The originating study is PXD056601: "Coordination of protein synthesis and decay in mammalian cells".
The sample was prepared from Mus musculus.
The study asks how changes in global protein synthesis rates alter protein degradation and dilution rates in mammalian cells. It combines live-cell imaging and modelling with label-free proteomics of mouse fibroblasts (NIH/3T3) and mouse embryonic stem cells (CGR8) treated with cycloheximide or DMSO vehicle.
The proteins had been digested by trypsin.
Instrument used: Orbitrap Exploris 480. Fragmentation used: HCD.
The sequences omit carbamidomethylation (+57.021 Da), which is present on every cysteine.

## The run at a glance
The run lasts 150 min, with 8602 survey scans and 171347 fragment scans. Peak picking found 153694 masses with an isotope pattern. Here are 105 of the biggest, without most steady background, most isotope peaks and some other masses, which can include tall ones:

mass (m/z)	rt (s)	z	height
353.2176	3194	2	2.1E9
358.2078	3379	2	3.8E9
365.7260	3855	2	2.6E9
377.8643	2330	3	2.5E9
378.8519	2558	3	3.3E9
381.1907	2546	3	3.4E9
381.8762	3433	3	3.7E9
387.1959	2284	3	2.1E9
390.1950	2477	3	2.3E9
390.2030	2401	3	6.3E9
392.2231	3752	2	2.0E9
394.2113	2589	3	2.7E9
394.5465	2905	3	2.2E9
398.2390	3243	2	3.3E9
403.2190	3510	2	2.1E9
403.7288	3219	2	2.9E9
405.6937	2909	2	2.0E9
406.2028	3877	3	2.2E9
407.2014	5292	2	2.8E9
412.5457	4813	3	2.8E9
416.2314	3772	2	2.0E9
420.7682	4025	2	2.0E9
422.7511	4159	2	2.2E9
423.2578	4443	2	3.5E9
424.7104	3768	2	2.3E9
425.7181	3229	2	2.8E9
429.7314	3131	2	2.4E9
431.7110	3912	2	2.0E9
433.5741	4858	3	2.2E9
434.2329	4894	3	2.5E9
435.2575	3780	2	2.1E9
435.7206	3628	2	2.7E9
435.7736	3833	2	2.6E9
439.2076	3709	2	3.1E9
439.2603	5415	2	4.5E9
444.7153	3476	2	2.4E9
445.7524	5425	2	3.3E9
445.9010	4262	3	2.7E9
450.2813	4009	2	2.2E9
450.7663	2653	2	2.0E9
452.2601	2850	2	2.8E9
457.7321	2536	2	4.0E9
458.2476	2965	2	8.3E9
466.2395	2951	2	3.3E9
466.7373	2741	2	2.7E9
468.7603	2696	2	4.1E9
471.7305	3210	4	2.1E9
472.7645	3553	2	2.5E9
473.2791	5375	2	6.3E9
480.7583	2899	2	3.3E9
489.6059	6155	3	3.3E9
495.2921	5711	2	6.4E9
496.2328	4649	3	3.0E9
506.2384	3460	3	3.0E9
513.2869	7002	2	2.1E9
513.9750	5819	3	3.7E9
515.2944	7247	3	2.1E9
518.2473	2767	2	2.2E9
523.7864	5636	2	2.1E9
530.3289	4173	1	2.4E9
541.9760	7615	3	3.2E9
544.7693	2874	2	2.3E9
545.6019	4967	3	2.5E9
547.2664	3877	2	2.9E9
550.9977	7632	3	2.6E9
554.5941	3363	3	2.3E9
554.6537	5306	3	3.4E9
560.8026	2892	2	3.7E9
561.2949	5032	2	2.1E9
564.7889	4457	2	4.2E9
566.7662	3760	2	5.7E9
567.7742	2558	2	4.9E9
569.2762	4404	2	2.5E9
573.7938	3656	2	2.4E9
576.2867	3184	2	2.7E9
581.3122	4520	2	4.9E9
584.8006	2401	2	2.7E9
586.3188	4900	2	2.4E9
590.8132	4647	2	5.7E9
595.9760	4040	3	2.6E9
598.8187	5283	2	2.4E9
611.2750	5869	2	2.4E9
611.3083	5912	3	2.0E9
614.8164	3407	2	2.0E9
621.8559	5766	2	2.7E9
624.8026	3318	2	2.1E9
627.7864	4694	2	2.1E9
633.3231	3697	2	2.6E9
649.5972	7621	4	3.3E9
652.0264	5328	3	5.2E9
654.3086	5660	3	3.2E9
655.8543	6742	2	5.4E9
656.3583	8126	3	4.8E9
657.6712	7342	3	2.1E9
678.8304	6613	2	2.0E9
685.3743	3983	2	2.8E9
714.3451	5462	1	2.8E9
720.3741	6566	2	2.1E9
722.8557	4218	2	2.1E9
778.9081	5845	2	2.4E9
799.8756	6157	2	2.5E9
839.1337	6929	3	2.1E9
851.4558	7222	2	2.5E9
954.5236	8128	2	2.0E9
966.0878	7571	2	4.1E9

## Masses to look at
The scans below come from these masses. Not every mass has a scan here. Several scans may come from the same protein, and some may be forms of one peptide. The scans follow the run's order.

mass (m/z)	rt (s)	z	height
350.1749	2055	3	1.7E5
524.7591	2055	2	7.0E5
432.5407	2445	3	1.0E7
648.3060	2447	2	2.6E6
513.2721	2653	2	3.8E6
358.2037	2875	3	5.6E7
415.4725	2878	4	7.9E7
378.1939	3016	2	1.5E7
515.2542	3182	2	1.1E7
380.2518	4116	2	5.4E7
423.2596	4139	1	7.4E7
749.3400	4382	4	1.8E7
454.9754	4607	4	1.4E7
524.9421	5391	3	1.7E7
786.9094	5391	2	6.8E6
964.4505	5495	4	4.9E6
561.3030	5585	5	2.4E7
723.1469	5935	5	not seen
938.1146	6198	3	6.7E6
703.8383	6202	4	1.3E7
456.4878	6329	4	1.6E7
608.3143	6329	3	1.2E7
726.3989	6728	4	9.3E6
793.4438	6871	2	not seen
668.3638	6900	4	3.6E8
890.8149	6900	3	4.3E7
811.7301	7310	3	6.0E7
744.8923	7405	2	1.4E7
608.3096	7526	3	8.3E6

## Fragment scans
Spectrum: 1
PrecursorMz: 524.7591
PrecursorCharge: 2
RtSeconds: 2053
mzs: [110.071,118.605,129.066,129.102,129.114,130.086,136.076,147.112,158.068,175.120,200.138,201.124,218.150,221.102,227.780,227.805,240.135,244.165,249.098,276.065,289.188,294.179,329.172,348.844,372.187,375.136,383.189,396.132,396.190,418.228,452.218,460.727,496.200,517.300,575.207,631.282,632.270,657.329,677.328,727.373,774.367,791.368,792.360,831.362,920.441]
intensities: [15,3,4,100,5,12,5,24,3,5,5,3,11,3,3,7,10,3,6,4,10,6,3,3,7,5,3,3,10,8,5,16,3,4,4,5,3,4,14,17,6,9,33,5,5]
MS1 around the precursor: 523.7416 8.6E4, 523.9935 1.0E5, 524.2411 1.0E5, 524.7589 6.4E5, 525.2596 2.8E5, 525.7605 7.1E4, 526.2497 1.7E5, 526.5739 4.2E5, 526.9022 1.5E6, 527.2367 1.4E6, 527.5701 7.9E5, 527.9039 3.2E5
Fragment matches:
  147.112 y1+ +K
  218.150 y2+ +A
  289.188 y3+ +A
  418.228 y4+ +E
  517.300 y5+ +V
  677.328 y6+ +C
  792.360 y7+ +D
  920.441 y8+ +K
  460.727 y8++
  129.066 b2+ +GA
  372.187 b4+ +KD
  631.282 b6+ +CV
  831.362 b8+ +EA
  129.102 y1-H2O+
  130.086 y1-NH3+
  200.138 y2-H2O+
  201.124 y2-NH3+
  452.218 y8-NH3++
  240.135 b3-NH3+
  276.065 DC internal
Best hit: GAKDCVEAAK
Certainty: almost certain
Competing matches: nothing close
Protein: Vigilin (Hdlbp, Q8VDJ3)

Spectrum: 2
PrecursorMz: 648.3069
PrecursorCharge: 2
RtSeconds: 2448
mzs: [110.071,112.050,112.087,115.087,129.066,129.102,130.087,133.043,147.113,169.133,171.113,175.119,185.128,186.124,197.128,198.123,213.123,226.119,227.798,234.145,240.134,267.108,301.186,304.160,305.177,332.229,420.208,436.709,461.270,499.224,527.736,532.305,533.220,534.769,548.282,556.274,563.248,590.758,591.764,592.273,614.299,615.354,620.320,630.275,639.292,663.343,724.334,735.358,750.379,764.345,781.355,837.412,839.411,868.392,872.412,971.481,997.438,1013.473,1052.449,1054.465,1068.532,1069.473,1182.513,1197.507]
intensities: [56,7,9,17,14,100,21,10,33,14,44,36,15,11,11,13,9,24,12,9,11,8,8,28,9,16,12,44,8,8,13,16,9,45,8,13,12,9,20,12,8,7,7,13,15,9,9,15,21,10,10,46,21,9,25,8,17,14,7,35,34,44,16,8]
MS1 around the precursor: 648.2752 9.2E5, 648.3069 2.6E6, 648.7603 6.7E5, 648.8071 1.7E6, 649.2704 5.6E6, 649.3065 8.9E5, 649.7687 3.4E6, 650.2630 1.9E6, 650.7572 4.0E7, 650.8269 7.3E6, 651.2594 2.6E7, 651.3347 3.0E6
Fragment matches:
  147.113 y1+ +K
  332.229 y3+ +GK
  461.270 y4+ +E
  532.305 y5+ +A
  663.343 y6+ +M
  750.379 y7+ +S
  837.412 y8+ +S
  997.438 y9+ +C
  499.224 y9++
  1054.465 y10+ +G
  527.736 y10++
  563.248 y11++ +A
  1182.513 y12+ +G
  591.764 y12++
  171.113 b2+ +LG
  129.102 y1-H2O+
  130.087 y1-NH3+
  639.292 prec-H2O++
  133.043 C(cam) immonium
Best hit: LGAGCSSMAEGKK
Certainty: almost certain
Competing matches: nothing close
Protein: Elongator complex protein 4 (Elp4, Q9ER73)

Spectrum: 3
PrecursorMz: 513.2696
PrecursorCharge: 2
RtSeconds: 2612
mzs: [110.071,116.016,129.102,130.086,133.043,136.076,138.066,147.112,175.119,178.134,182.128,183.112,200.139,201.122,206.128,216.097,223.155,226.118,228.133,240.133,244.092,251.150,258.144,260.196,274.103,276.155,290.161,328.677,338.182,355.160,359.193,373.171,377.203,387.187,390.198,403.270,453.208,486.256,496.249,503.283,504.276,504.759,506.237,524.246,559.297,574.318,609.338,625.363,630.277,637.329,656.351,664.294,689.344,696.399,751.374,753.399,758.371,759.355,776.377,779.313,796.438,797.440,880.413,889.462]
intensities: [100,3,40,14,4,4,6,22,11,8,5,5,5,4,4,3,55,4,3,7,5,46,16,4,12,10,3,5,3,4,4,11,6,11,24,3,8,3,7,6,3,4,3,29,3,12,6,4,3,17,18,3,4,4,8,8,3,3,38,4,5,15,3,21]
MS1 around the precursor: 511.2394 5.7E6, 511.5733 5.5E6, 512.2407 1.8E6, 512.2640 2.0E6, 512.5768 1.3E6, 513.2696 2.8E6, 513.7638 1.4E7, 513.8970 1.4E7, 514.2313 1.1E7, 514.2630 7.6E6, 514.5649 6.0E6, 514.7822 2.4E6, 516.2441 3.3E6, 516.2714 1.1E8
Fragment matches: no assignments
Best hit: unknown

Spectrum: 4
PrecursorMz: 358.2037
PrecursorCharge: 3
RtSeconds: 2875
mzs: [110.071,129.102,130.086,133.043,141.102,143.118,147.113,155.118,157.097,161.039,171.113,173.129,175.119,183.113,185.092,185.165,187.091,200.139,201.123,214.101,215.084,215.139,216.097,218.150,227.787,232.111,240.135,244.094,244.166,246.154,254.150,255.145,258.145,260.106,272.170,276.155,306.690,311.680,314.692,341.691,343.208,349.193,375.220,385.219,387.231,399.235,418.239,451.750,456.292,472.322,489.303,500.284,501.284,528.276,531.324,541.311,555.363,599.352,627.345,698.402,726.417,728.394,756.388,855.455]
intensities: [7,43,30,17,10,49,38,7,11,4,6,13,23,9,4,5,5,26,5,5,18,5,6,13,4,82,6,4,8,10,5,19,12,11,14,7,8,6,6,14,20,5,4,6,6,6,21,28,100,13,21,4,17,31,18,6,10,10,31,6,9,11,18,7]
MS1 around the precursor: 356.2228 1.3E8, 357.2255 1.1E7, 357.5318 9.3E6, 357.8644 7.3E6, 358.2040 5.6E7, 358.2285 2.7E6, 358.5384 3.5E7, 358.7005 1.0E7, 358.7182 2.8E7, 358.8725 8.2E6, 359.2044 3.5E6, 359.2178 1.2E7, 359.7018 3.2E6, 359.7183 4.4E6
Fragment matches:
  147.113 y1+ +K
  276.155 y2+ +E
  375.220 y3+ +V
  387.231 y6++ +RLE
  451.750 y7++ +E
  501.284 y8++ +V
  171.113 b2+ +AV
  129.102 y1-H2O+
  130.086 y1-NH3+
  258.145 y2-H2O+
  143.118 a2+
  385.219 VER internal
  399.235 ERL internal
  528.276 ERLE internal
Best hit: AVERLEVEK
Certainty: almost certain
Competing matches: nothing close
Protein: Vigilin (Hdlbp, Q8VDJ3)

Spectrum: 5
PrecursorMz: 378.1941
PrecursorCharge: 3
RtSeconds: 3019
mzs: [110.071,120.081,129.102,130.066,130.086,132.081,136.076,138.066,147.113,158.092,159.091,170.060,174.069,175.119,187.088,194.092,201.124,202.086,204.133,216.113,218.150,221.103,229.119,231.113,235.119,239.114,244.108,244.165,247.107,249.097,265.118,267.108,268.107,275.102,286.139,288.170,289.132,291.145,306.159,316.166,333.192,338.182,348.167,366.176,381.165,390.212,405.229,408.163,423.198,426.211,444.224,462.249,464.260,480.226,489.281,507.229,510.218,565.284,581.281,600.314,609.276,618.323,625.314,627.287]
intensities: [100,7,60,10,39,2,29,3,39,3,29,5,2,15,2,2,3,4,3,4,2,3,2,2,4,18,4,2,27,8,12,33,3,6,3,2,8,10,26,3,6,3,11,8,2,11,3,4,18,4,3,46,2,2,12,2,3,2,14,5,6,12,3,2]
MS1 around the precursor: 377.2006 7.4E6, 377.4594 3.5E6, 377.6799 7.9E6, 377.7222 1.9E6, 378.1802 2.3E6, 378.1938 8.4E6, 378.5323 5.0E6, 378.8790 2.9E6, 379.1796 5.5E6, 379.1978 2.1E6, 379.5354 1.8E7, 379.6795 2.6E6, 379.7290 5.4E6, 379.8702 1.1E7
Fragment matches: no assignments
Best hit: no reliable match

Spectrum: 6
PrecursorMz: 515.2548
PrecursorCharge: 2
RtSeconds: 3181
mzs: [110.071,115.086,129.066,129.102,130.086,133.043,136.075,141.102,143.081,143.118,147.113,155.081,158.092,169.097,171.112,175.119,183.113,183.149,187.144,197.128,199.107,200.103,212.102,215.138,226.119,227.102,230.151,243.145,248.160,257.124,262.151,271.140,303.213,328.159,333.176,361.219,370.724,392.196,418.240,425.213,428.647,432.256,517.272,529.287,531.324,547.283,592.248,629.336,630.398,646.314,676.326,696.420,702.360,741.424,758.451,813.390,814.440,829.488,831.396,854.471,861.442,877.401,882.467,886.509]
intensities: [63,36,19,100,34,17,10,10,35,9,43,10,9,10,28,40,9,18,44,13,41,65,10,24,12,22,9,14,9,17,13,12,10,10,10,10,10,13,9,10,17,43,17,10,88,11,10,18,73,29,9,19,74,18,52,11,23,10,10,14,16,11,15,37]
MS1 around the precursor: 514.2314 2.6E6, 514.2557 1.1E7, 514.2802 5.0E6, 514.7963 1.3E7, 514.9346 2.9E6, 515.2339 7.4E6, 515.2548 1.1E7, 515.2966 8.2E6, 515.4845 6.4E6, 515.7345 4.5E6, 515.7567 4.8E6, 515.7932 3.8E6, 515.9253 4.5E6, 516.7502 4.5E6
Fragment matches:
  147.113 y1+ +K
  392.196 y3+ +NM
  702.360 y6+ +PNV
  831.396 y7+ +E
  199.107 b2+ +TP
  129.102 y1-H2O+
  130.086 y1-NH3+
  813.390 y7-H2O+
  171.112 a2+
Best hit: TPEPNVNMK
Certainty: almost certain
Competing matches: nothing close
Protein: Elongator complex protein 4 (Elp4, Q9ER73)
Probable co-eluting peptide: AAGAQVVAVSR [z=2] - b2+ 143.081, y1+ 175.119, b3+ 200.103, y2+ 262.151, b4+ 271.140, y3+ 361.219, y4+ 432.256, y5+ 531.324, y7+ 758.451, y8+ 829.488, b10+ 854.471, y9+ 886.509

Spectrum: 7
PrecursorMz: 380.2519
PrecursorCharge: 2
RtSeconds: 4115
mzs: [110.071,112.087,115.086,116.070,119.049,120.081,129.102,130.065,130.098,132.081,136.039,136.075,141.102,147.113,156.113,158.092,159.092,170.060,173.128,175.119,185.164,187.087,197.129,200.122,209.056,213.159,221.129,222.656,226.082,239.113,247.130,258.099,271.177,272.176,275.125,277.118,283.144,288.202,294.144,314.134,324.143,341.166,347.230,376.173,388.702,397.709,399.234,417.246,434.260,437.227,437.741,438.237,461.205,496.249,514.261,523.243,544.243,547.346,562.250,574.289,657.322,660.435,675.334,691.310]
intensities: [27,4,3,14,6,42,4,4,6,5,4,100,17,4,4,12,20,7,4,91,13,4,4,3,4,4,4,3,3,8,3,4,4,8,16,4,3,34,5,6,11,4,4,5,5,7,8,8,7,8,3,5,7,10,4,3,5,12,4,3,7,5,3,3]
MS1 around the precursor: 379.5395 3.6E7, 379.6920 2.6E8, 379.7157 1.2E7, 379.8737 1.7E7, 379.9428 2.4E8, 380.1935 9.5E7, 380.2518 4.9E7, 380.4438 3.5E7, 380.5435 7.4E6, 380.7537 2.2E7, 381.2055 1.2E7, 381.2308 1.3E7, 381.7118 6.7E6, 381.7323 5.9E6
Fragment matches:
  147.113 y1+ +K
  347.230 y3+ +SL
  434.260 y4+ +S
  547.346 y5+ +I
  660.435 y6+ +L
  213.159 b2+ +VL
  129.102 y1-H2O+
  185.164 a2+
Best hit: VLISSLK
Certainty: highly likely
Competing matches: nothing close
Protein: Cleavage and polyadenylation specificity factor subunit 7 (Cpsf7, Q8BTV2) (or a close relative)

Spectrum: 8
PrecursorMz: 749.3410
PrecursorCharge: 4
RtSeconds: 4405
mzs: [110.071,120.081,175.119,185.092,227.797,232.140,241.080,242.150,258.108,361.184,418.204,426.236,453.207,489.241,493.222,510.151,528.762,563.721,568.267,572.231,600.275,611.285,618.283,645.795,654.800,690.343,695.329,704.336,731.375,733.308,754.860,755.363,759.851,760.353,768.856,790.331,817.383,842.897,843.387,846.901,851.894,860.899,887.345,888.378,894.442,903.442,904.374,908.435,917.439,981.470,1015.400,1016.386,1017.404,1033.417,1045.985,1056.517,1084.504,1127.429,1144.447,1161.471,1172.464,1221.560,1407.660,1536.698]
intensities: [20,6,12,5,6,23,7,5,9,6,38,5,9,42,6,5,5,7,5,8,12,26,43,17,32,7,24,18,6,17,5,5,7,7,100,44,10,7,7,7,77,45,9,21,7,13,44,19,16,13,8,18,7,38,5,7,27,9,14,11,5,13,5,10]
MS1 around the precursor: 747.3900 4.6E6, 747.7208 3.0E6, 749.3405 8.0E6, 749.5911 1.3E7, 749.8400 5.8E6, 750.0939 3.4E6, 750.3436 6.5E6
Fragment matches:
  175.119 y1+ +R
  232.140 y2+ +G
  361.184 y3+ +E
  418.204 y4+ +G
  489.241 y5+ +A
  618.283 y6+ +E
  733.308 y7+ +D
  790.331 y8+ +G
  904.374 y9+ +N
  1033.417 y10+ +E
  1161.471 y11+ +Q
  888.378 b7+
  493.222 b8++ +P
  1084.504 b9+ +V
  1221.560 b10+ +H
  611.285 b10++
  654.800 b11++ +S
  1407.660 b12+ +V
  704.336 b12++
  1536.698 b13+ +E
  768.856 b13++
  817.383 b14++ +P
  860.899 b15++ +S
  917.439 b16++ +I
  981.470 b17++ +Q
  1045.985 b18++ +E
  600.275 y6-H2O+
  887.345 y9-NH3+
  1015.400 y10-H2O+
  1016.386 y10-NH3+
  1144.447 y11-NH3+
  572.231 y11-H2O++
  645.795 b11-H2O++
  695.329 b12-H2O++
  759.851 b13-H2O++
  851.894 b15-H2O++
  908.435 b16-H2O++
  185.092 PS internal
  242.150 IQ internal
  258.108 QE internal
  426.236 PSIQ internal
  453.207 HSVE internal
  110.071 H immonium
  120.081 F immonium
  760.353 b13-H2O++ iso1
Best hit: FPDREENPVHSVEPSIQENGDEAGEGR
Certainty: almost certain
Competing matches: nothing close
Protein: Vigilin (Hdlbp, Q8VDJ3)

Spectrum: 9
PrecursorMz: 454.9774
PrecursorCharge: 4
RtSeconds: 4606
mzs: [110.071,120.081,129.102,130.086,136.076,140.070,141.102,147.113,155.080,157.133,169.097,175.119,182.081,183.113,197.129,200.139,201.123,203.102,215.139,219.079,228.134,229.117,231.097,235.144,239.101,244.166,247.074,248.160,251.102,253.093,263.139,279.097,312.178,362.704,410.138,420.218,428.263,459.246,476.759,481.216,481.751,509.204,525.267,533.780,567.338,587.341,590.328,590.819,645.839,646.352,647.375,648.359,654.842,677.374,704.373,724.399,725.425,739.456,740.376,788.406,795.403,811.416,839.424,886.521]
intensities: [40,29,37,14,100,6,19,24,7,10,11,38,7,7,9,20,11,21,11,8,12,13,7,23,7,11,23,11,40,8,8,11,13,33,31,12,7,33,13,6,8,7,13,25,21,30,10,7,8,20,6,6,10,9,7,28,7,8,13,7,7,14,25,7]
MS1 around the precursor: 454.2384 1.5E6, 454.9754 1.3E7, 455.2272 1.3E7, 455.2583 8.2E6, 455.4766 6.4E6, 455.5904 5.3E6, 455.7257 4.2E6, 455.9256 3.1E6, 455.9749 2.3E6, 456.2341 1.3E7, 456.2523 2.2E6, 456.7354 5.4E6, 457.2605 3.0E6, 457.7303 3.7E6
Fragment matches:
  175.119 y1+ +R
  312.178 y2+ +H
  459.246 y3+ +F
  587.341 y4+ +K
  724.399 y5+ +H
  362.704 y5++
  839.424 y6+ +D
  420.218 y6++
  476.759 y7++ +I
  533.780 y8++ +N
  590.328 y9++ +I
  654.842 y10++ +E
  704.373 y11++ +V
  247.074 b2+ +MD
  410.138 b3+ +Y
  509.204 b4+ +V
  525.267 y8-NH3++
  645.839 y10-H2O++
  219.079 a2+
  200.139 IN-CO internal
  201.123 VE-CO internal
  228.134 IN internal
  229.117 VE internal
  235.144 YV-CO internal
  251.102 DY-CO internal
  253.093 DH internal
  263.139 YV internal
  279.097 DY internal
  110.071 H immonium
  120.081 F immonium
  136.076 Y immonium
Best hit: MDYVEINIDHKFHR
Certainty: highly likely
Competing matches: nothing close
Protein: Vigilin (Hdlbp, Q8VDJ3)

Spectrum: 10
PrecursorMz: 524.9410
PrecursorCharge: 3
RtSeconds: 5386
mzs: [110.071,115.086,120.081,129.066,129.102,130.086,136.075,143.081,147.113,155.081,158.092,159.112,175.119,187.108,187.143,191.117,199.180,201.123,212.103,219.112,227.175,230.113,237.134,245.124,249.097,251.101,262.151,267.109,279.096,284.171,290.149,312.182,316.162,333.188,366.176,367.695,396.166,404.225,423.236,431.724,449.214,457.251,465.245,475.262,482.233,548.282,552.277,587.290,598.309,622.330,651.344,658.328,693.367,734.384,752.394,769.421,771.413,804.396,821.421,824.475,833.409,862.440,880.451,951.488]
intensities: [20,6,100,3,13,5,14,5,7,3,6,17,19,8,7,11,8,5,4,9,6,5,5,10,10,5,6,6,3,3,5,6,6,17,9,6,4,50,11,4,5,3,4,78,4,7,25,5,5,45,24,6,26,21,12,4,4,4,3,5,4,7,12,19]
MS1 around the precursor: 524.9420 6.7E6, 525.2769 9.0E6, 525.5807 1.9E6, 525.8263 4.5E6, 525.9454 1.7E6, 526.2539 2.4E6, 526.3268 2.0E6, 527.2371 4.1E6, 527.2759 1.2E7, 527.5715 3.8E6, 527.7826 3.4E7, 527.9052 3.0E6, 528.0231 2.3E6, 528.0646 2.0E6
Fragment matches:
  175.119 y1+ +R
  262.151 y2+ +S
  333.188 y3+ +A
  404.225 y4+ +A
  475.262 y5+ +A
  622.330 y6+ +F
  693.367 y7+ +A
  821.421 y8+ +Q
  187.108 b2+ +SV
  423.236 b4+ +VH
  552.277 b5+ +E
  651.344 b6+ +V
  752.394 b7+ +T
  880.451 b8+ +Q
  951.488 b9+ +A
  158.092 y1-NH3+
  245.124 y2-NH3+
  316.162 y3-NH3+
  457.251 y5-H2O+
  804.396 y8-NH3+
  734.384 b7-H2O+
  367.695 b7-H2O++
  862.440 b8-H2O+
  431.724 b8-H2O++
  159.112 a2+
  115.086 AA-CO internal
  143.081 AA internal
  191.117 AF-CO internal
  201.123 VT internal
  212.103 TQ-H2O internal
  219.112 AF internal
  230.113 TQ internal
  237.134 VH internal
  249.097 HE-H2O internal
  267.109 HE internal
  290.149 AFA internal
  366.176 VHE internal
  465.245 VVHE internal
  110.071 H immonium
  120.081 F immonium
Best hit: SVVHEVTQAFAAASR
Certainty: almost certain
Competing matches: nothing close
Protein: Required for excision 1-B domain-containing protein (Rex1bd, Q9CYZ6)

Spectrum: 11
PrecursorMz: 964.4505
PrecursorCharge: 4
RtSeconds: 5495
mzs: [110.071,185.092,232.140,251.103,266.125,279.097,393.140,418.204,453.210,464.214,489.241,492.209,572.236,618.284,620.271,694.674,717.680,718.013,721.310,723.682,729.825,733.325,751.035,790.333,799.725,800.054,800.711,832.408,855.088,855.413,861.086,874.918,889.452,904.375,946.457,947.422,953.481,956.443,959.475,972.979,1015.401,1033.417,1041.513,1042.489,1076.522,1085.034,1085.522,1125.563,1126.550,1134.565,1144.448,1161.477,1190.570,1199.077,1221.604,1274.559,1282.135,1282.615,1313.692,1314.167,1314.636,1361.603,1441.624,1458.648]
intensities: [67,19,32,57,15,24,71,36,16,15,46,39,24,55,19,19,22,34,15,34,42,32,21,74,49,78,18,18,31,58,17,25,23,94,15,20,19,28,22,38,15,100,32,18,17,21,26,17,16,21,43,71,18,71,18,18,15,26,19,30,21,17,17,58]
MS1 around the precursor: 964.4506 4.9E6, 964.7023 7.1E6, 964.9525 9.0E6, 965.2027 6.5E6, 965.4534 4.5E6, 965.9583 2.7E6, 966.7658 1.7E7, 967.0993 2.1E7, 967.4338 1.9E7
Against scan 8, this peptide measures about 860.44 Da heavier. The peaks in common include scan 8's y2+, y4+, y5+, y6+, y8+, y9+, y10+ and y11+. Moved by the same mass, divided by the ion's charge: scan 8's b10++ to 1041.513 (b17++ here), b11++ to 1085.034 (b18++ here), b12++ to 1134.565 (b19++ here), b13++ to 1199.077 (b20++ here).
Fragment matches:
  232.140 y2+ +GR
  418.204 y4+ +GE
  489.241 y5+ +A
  618.284 y6+ +E
  790.333 y8+ +GD
  904.375 y9+ +N
  1033.417 y10+ +E
  1161.477 y11+ +Q
  1274.559 y12+ +I
  1361.603 y13+ +S
  1458.648 y14+ +P
  729.825 y14++
  279.097 b2+ +DY
  393.140 b3+ +N
  492.209 b4+ +V
  620.271 b5+ +Q
  874.918 b14++
  972.979 b16++ +PV
  1041.513 b17++ +H
  694.674 b17+++
  1085.034 b18++ +S
  723.682 b18+++
  1134.565 b19++ +V
  1199.077 b20++ +E
  799.725 b20+++
  861.086 b22+++ +PS
  1015.401 y10-H2O+
  1144.448 y11-NH3+
  572.236 y11-H2O++
  1441.624 y14-NH3+
  721.310 y14-NH3++
  947.422 y18-NH3++
  1125.563 b19-H2O++
  1190.570 b20-NH3++
  1282.615 b22-NH3++
  251.103 a2+
  464.214 a4+
  185.092 PS internal
  453.210 HSVE internal
  110.071 H immonium
  800.054 b20+++ iso1
Best hit: DYNVQIKFPDREENPVHSVEPSIQENGDEAGEGR
Certainty: almost certain
Competing matches: nothing close
Protein: Vigilin (Hdlbp, Q8VDJ3)

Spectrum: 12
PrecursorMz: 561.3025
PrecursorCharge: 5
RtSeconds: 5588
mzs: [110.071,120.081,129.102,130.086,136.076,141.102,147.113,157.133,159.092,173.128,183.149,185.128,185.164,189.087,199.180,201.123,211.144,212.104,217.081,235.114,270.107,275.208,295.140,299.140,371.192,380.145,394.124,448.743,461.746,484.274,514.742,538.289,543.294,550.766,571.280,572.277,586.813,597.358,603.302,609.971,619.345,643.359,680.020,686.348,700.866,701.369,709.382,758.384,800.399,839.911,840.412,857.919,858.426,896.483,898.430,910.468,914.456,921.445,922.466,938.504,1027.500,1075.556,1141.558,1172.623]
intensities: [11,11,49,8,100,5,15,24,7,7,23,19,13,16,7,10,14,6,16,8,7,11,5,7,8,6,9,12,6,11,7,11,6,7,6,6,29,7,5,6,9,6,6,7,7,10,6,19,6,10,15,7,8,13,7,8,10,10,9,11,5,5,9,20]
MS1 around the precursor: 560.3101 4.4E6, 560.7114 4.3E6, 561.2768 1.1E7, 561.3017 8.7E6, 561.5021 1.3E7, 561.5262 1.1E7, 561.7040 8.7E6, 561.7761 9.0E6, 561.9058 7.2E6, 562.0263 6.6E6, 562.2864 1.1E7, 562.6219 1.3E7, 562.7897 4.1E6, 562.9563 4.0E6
Fragment matches:
  147.113 y1+ +K
  1027.500 y9+
  800.399 y14++
  857.919 y15++ +D
  572.277 y15+++
  914.456 y16++ +L
  609.971 y16+++
  680.020 y18+++ +PL
  484.274 b4+
  597.358 b5+ +L
  129.102 y1-H2O+
  130.086 y1-NH3+
  201.123 y2-NH3+
  1172.623 b21-NH3++
  199.180 a2+
  110.071 H immonium
  858.426 y15++ iso1
Best hit: ILQELPAPLLDDNSKKELEDVHSAK
Certainty: highly likely
Competing matches: nothing close
Protein: Elongator complex protein 4 (Elp4, Q9ER73)

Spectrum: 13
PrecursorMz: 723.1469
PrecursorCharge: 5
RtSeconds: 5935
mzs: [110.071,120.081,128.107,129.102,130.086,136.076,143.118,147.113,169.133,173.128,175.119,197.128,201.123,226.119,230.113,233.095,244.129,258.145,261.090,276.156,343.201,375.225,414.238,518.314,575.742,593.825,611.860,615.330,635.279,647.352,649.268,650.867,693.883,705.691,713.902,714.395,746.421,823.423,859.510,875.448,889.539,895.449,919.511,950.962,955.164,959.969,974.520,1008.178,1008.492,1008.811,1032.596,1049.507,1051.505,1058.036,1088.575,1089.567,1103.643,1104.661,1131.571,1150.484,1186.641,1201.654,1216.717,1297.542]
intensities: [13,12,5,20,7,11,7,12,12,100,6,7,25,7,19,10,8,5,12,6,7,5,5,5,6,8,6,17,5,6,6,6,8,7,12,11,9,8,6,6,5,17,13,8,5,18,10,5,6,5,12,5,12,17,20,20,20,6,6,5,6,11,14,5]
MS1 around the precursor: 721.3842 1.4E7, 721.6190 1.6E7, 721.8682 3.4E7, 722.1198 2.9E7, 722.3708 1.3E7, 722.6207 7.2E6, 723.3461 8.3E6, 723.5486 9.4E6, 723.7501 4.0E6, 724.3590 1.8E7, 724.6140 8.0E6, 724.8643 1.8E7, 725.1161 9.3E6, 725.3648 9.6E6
Fragment matches:
  147.113 y1+ +K
  276.156 y2+ +E
  375.225 y3+ +V
  1186.641 y11+
  593.825 y11++
  693.883 y13++ +TV
  823.423 y16++ +GSD
  895.449 y18++ +GS
  959.969 y19++ +E
  1058.036 y21++ +PV
  705.691 y21+++
  1131.571 y22++ +F
  201.123 b2+ +SI
  129.102 y1-H2O+
  130.086 y1-NH3+
  258.145 y2-H2O+
  950.962 y19-H2O++
  173.128 a2+
  169.133 PV-CO internal
  197.128 PV internal
  233.095 ME-CO internal
  261.090 ME internal
  110.071 H immonium
  120.081 F immonium
Best hit: SIMEECGGVHIHFPVEGSGSDTVVIRGPSSDVEK
Certainty: highly likely
Competing matches: nothing close
Protein: Vigilin (Hdlbp, Q8VDJ3)

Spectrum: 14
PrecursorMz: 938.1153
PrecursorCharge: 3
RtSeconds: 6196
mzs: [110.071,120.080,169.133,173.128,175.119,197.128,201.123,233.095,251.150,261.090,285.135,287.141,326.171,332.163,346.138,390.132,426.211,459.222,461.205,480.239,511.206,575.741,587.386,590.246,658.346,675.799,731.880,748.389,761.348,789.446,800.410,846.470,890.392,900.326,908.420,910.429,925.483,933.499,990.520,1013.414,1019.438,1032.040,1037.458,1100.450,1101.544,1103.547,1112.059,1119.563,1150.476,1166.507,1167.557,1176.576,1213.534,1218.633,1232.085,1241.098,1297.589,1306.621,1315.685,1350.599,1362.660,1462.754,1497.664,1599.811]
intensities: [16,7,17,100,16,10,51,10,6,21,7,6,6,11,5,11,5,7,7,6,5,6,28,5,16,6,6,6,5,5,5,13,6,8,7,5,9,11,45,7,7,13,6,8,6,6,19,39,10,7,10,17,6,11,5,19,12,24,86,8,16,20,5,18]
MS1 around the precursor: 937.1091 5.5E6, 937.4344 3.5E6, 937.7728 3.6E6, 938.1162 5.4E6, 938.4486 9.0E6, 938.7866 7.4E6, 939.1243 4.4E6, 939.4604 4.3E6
Against scan 13, this peptide measures about 799.37 Da lighter. Recurring here: scan 13's b2+. Shifted by that mass, divided by the ion's charge: that scan's y21++ to 658.346 (y13++ here), y22++ to 731.880 (y14++ here).
Fragment matches:
  175.119 y1+ +R
  587.386 y5+
  789.446 y7+ +SD
  846.470 y8+ +G
  933.499 y9+ +S
  990.520 y10+ +G
  1119.563 y11+ +E
  1218.633 y12+ +V
  1315.685 y13+ +P
  658.346 y13++
  1462.754 y14+ +F
  731.880 y14++
  1599.811 y15+ +H
  800.410 y15++
  925.483 y17++ +HI
  1032.040 y20++ +GGV
  1112.059 y21++ +C
  1176.576 y22++ +E
  1241.098 y23++ +E
  1306.621 y24++ +M
  201.123 b2+ +SI
  332.163 b3+ +M
  461.205 b4+ +E
  590.246 b5+ +E
  1100.450 b10+
  1213.534 b11+ +I
  1350.599 b12+ +H
  675.799 b12++
  1497.664 b13+ +F
  1101.544 y11-H2O+
  1103.547 y21-NH3++
  1232.085 y23-H2O++
  173.128 a2+
  169.133 PV-CO internal
  197.128 PV internal
  233.095 ME-CO internal
  251.150 HI internal
  261.090 ME internal
  285.135 HF internal
  326.171 PVE internal
  390.132 MEE internal
  110.071 H immonium
  120.080 F immonium
Best hit: SIMEECGGVHIHFPVEGSGSDTVVIR
Certainty: almost certain
Competing matches: nothing close
Protein: Vigilin (Hdlbp, Q8VDJ3)

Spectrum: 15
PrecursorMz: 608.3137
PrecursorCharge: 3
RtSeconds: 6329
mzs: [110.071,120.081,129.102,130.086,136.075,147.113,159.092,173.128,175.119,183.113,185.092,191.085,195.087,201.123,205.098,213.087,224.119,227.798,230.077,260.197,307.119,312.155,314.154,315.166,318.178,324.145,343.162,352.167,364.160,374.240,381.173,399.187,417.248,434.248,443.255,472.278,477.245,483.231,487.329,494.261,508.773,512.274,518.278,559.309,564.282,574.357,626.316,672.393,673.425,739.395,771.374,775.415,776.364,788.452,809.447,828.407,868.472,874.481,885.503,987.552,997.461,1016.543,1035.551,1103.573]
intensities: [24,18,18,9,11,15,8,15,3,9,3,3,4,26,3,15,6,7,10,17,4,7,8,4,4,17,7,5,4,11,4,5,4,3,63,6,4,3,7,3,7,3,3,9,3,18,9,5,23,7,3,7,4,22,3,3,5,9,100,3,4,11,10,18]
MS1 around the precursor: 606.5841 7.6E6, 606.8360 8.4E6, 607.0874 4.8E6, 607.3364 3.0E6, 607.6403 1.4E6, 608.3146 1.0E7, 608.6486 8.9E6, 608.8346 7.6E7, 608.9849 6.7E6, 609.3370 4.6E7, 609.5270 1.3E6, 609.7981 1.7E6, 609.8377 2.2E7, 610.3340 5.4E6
Fragment matches:
  147.113 y1+ +K
  260.197 y2+ +L
  472.278 y4+ +PD
  559.309 y5+ +S
  672.393 y6+ +I
  809.447 y7+ +H
  1035.551 y9+ +PE
  518.278 y9++
  324.145 b2+ +WH
  381.173 b3+ +G
  191.085 b3++
  129.102 y1-H2O+
  130.086 y1-NH3+
  352.167 GFF internal
  364.160 PEH internal
  477.245 LPEH internal
  564.282 PEHIS internal
  110.071 H immonium
  120.081 F immonium
  159.092 W immonium
Best hit: WHGFFLPEHISPDLK
Certainty: almost certain
Competing matches: nothing close
Protein: Elongator complex protein 4 (Elp4, Q9ER73)
Probable co-eluting peptide: ISMPDVSLNLK [z=2] - b2+ 201.123, y3+ 374.240, y5+ 574.357, y6+ 673.425, y7+ 788.452, y8+ 885.503, y9+ 1016.543, y10+ 1103.573

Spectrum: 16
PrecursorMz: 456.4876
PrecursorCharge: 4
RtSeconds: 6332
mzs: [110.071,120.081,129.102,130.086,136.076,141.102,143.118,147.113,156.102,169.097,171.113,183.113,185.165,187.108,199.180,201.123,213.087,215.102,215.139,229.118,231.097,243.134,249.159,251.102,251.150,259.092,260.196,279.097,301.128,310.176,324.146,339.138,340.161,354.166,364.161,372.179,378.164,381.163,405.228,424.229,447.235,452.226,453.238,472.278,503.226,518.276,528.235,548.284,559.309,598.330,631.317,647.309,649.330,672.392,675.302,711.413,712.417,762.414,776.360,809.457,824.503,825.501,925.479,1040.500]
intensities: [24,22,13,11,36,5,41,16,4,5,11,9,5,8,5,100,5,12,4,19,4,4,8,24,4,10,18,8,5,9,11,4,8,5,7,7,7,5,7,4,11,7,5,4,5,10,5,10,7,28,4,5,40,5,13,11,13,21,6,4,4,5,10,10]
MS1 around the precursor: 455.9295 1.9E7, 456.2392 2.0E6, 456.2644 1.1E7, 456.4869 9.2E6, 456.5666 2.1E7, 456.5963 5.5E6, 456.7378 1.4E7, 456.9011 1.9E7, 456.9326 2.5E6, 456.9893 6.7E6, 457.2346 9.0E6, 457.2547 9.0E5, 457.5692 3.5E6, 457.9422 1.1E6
The same neutral mass as scan 15, in a different charge state and at about the same time. The peaks in common include scan 15's b3+, y1+, y2+, y4+, y5+, y6+, y7+ and y9++.
Fragment matches:
  147.113 y1+ +K
  260.196 y2+ +L
  472.278 y4+ +PD
  559.309 y5+ +S
  672.392 y6+ +I
  809.457 y7+ +H
  405.228 y7++
  518.276 y9++ +PE
  324.146 b2+ +WH
  381.163 b3+ +G
  528.235 b4+ +F
  675.302 b5+ +F
  129.102 y1-H2O+
  130.086 y1-NH3+
  647.309 a5+
  452.226 prec-NH3++++
  364.161 PEH internal
  110.071 H immonium
  120.081 F immonium
Best hit: WHGFFLPEHISPDLK
Certainty: almost certain
Competing matches: nothing close
Protein: Elongator complex protein 4 (Elp4, Q9ER73)

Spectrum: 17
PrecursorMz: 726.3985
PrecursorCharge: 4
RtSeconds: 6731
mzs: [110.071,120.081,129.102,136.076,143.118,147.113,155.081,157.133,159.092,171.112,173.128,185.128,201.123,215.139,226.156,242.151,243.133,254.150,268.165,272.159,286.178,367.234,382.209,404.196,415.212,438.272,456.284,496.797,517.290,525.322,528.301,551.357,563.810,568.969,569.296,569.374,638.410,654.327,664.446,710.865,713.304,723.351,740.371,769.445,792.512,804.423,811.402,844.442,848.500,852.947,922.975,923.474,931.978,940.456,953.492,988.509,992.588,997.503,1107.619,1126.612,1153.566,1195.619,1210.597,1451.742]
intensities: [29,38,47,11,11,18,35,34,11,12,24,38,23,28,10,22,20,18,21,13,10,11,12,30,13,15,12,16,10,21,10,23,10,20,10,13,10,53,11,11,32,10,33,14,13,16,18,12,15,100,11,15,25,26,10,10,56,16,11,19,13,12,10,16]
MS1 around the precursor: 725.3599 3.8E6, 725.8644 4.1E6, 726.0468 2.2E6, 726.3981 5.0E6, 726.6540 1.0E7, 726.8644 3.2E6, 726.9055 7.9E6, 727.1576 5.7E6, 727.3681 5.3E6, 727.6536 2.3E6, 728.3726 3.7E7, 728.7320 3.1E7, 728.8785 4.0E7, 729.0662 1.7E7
Fragment matches:
  147.113 y1+ +K
  525.322 y4+ +HQL
  638.410 y5+ +L
  992.588 y8+ +PEK
  496.797 y8++
  1107.619 y9+ +D
  1451.742 y12+ +SEQ
  804.423 y14++ +GV
  852.947 y15++ +P
  568.969 y15+++
  931.978 y17++ +GT
  997.503 y18++ +M
  185.128 b2+ +LA
  286.178 b3+ +T
  456.284 b5+ +VA
  569.374 b6+ +L
  129.102 y1-H2O+
  844.442 y15-NH3++
  922.975 y17-H2O++
  923.474 y17-NH3++
  988.509 y18-H2O++
  268.165 b3-H2O+
  367.234 b4-H2O+
  438.272 b5-H2O+
  551.357 b6-H2O+
  664.446 b7-H2O+
  792.512 b8-H2O+
  157.133 a2+
  143.118 VA-CO internal
  155.081 PG internal
  171.112 VA internal
  173.128 TV-CO internal
  201.123 TV internal
  242.151 LQ internal
  254.150 PGV internal
  272.159 ATV internal
  110.071 H immonium
Best hit: LATVALLQVMGTPGVSEQDPEKLHQLK
Certainty: almost certain
Competing matches: nothing close
Protein: Required for excision 1-B domain-containing protein (Rex1bd, Q9CYZ6)
Probable co-eluting peptide: LEGEIKVPDVDISSPGINVEAPDIHMK [z=4] - b2+ 243.133, y3+ 415.212, y6+ 740.371, b7+ 769.445, y8+ 940.456, y10+ 1153.566, b11+ 1195.619

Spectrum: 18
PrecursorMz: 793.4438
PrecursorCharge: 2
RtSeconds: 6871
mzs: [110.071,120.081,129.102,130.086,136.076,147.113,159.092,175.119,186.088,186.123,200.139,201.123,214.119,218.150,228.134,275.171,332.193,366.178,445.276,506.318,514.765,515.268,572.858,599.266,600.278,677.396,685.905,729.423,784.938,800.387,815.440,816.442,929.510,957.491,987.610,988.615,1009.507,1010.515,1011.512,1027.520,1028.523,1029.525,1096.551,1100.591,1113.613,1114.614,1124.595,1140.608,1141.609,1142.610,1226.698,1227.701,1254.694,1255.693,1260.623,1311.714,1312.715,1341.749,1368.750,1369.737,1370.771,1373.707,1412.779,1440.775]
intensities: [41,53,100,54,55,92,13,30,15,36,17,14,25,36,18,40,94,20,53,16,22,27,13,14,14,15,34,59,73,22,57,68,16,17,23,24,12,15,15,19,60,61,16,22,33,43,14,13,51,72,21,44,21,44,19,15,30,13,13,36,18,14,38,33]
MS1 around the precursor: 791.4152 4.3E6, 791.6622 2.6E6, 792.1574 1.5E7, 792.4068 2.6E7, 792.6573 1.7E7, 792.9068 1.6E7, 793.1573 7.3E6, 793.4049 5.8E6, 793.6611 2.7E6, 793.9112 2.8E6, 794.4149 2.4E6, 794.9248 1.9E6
Fragment matches:
  147.113 y1+ +K
  275.171 y2+ +Q
  332.193 y3+ +G
  445.276 y4+ +I
  1028.523 b8+
  514.765 b8++
  1141.609 b9+ +I
  1254.694 b10+ +I
  1311.714 b11+ +G
  129.102 y1-H2O+
  130.086 y1-NH3+
  1010.515 b8-H2O+
  1011.512 b8-NH3+
  1124.595 b9-NH3+
  1113.613 a9+
  1226.698 a10+
  784.938 prec-NH3++
  366.178 DLH internal
  110.071 H immonium
  120.081 F immonium
  136.076 Y immonium
  515.268 b8++ iso1
  1029.525 b8+ iso1
  1114.614 a9+ iso1
  1142.610 b9+ iso1
Best hit: VPFDLHRYIIGQK
Certainty: more likely than not
Competing matches: nothing close
Protein: Vigilin (Hdlbp, Q8VDJ3), if the peptide is right

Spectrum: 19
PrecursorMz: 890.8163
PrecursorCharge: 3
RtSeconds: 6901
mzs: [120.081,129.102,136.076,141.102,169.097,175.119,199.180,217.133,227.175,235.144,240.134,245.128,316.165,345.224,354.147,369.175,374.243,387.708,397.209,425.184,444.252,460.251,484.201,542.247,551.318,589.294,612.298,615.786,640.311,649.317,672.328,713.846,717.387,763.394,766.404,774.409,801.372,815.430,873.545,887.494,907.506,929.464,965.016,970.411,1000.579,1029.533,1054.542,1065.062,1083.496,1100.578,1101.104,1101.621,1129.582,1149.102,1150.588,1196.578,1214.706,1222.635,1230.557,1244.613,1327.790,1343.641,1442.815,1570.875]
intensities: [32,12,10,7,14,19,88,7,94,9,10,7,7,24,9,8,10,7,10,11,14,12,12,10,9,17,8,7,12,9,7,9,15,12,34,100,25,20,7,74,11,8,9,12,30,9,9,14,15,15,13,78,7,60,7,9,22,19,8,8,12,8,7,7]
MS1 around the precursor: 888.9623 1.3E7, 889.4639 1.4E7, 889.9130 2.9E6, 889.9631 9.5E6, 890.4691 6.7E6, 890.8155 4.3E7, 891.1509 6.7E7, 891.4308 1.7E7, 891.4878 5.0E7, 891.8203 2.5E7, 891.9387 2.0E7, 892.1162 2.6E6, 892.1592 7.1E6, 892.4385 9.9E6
Fragment matches:
  175.119 y1+ +R
  345.224 y3+ +AV
  460.251 y4+ +D
  589.294 y5+ +E
  717.387 y6+ +K
  774.409 y7+ +G
  387.708 y7++
  887.494 y8+ +I
  444.252 y8++
  1000.579 y9+ +I
  1101.621 y10+ +T
  551.318 y10++
  1214.706 y11+ +I
  1327.790 y12+ +L
  1442.815 y13+ +D
  1570.875 y14+ +Q
  907.506 y16++ +KD
  965.016 y17++ +D
  1029.533 y18++ +E
  1065.062 y19++ +A
  1149.102 y21++ +PA
  766.404 y21+++
  1222.635 y22++ +F
  815.430 y22+++
  227.175 b2+ +II
  374.243 b3+ +F
  1343.641 b12+
  672.328 b12++
  199.180 a2+
  141.102 PA-CO internal
  169.097 PA internal
  217.133 FP-CO internal
  240.134 PAA internal
  245.128 FP internal
  316.165 FPA internal
  369.175 PAAE internal
  484.201 PAAED internal
  612.298 PAAEDK internal
  120.081 F immonium
Best hit: IIFPAAEDKDQDLITIIGKEDAVR
Certainty: almost certain
Competing matches: nothing close
Protein: Vigilin (Hdlbp, Q8VDJ3)

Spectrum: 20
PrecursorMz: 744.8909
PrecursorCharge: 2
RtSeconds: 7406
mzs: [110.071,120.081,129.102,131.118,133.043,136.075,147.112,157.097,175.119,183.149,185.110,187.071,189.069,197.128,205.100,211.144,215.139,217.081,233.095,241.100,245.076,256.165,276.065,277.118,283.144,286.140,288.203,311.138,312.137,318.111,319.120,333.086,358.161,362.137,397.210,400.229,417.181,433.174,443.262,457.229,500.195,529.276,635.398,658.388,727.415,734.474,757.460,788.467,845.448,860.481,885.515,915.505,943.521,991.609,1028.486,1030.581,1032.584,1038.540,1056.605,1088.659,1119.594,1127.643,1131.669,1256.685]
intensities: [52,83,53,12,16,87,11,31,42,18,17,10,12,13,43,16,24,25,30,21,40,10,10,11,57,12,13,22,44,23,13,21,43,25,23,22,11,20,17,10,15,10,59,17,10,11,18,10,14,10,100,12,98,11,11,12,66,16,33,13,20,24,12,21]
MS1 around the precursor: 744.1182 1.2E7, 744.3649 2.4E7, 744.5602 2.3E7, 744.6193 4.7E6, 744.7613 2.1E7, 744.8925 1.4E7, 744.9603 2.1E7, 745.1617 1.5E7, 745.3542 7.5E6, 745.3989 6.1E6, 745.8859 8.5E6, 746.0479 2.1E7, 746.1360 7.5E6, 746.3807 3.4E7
Fragment matches:
  175.119 y1+ +R
  288.203 y2+ +L
  658.388 y5+ +LQE
  757.460 y6+ +V
  943.521 y8+ +GE
  1056.605 y9+ +I
  1127.643 y10+ +A
  1256.685 y11+ +E
  233.095 b2+ +TM
  362.137 b3+ +E
  433.174 b4+ +A
  205.100 a2+
  286.140 GEV internal
Best hit: TMEAIGEVLQELR
Certainty: almost certain
Competing matches: nothing close
Protein: Required for excision 1-B domain-containing protein (Rex1bd, Q9CYZ6)

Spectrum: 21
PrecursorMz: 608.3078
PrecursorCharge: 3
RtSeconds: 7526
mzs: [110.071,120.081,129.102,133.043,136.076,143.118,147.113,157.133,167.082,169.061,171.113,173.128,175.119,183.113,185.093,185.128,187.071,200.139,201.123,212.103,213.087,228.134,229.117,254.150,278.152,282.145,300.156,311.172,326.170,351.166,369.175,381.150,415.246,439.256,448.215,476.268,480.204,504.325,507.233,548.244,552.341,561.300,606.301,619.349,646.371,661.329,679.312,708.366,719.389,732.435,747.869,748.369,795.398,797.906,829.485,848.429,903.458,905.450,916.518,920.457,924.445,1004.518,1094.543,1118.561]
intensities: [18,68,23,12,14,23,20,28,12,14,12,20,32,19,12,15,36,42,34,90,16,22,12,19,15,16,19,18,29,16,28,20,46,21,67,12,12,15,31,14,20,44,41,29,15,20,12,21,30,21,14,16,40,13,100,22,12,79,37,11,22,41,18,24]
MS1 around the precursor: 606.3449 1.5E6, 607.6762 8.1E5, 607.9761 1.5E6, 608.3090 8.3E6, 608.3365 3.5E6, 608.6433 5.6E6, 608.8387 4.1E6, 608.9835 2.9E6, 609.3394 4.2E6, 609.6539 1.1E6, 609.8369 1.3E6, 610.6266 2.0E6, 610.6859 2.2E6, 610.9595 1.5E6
Fragment matches:
  175.119 y1+ +R
  448.215 y4+ +GSE
  561.300 y5+ +I
  708.366 y6+ +F
  795.398 y7+ +S
  924.445 y8+ +E
  1094.543 y10+ +GL
  228.134 b2+ +NL
  200.139 a2+
  282.145 GLE-H2O internal
  300.156 GLE internal
  120.081 F immonium
Best hit: NLSDTVVGLESFIGSER
Certainty: almost certain
Competing matches: nothing close
Protein: Elongator complex protein 4 (Elp4, Q9ER73)
Probable co-eluting peptide: RFDEILEASDGIMVAR [z=3] - y4+ 476.268, b4+ 548.244, y6+ 646.371, b5+ 661.329, y8+ 848.429, b7+ 903.458

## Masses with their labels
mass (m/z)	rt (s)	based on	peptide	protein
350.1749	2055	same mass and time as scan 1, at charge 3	GAKDCVEAAK	Hdlbp
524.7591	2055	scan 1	GAKDCVEAAK	Hdlbp
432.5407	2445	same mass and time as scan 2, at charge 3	LGAGCSSMAEGKK	Elp4
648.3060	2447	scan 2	LGAGCSSMAEGKK	Elp4
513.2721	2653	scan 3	not assigned	-
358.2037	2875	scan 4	AVERLEVEK	Hdlbp
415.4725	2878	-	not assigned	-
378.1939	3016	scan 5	not assigned	-
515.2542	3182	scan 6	TPEPNVNMK	Elp4
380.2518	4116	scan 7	VLISSLK	Cpsf7 (or a close relative)
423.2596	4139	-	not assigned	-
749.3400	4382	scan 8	FPDREENPVHSVEPSIQENGDEAGEGR	Hdlbp
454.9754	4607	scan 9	MDYVEINIDHKFHR	Hdlbp
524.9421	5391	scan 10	SVVHEVTQAFAAASR	Rex1bd
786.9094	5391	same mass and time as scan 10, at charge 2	SVVHEVTQAFAAASR	Rex1bd
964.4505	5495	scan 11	DYNVQIKFPDREENPVHSVEPSIQENGDEAGEGR	Hdlbp
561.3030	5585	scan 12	ILQELPAPLLDDNSKKELEDVHSAK	Elp4
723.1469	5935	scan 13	SIMEECGGVHIHFPVEGSGSDTVVIRGPSSDVEK	Hdlbp
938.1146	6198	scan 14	SIMEECGGVHIHFPVEGSGSDTVVIR	Hdlbp
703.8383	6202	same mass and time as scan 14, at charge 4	SIMEECGGVHIHFPVEGSGSDTVVIR	Hdlbp
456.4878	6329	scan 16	WHGFFLPEHISPDLK	Elp4
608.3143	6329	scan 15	WHGFFLPEHISPDLK	Elp4
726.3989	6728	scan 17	LATVALLQVMGTPGVSEQDPEKLHQLK	Rex1bd
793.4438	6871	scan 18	VPFDLHRYIIGQK (uncertain)	Hdlbp, if the peptide is right
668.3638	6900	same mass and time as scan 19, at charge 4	IIFPAAEDKDQDLITIIGKEDAVR	Hdlbp
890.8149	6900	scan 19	IIFPAAEDKDQDLITIIGKEDAVR	Hdlbp
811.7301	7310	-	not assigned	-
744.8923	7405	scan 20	TMEAIGEVLQELR	Rex1bd
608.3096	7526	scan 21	NLSDTVVGLESFIGSER	Elp4

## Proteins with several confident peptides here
- Scans 1, 4, 8, 9, 11, 13, 14 and 19: 8 peptides of Vigilin (Hdlbp, Q8VDJ3). These scans cover residues 223-231, 435-448, 678-711, 761-784, 851-860 and 902-935 of its 1268 residues. Scan 18 may belong here too.
- Scans 2, 6, 12, 15, 16 and 21: 5 peptides of Elongator complex protein 4 (Elp4, Q9ER73). These scans cover residues 124-157, 198-212, 317-333 and 406-418 of its 422 residues.
- Scans 10, 17 and 20: 3 peptides of Required for excision 1-B domain-containing protein (Rex1bd, Q9CYZ6). These scans cover residues 71-85, 118-144 and 150-162 of its 169 residues.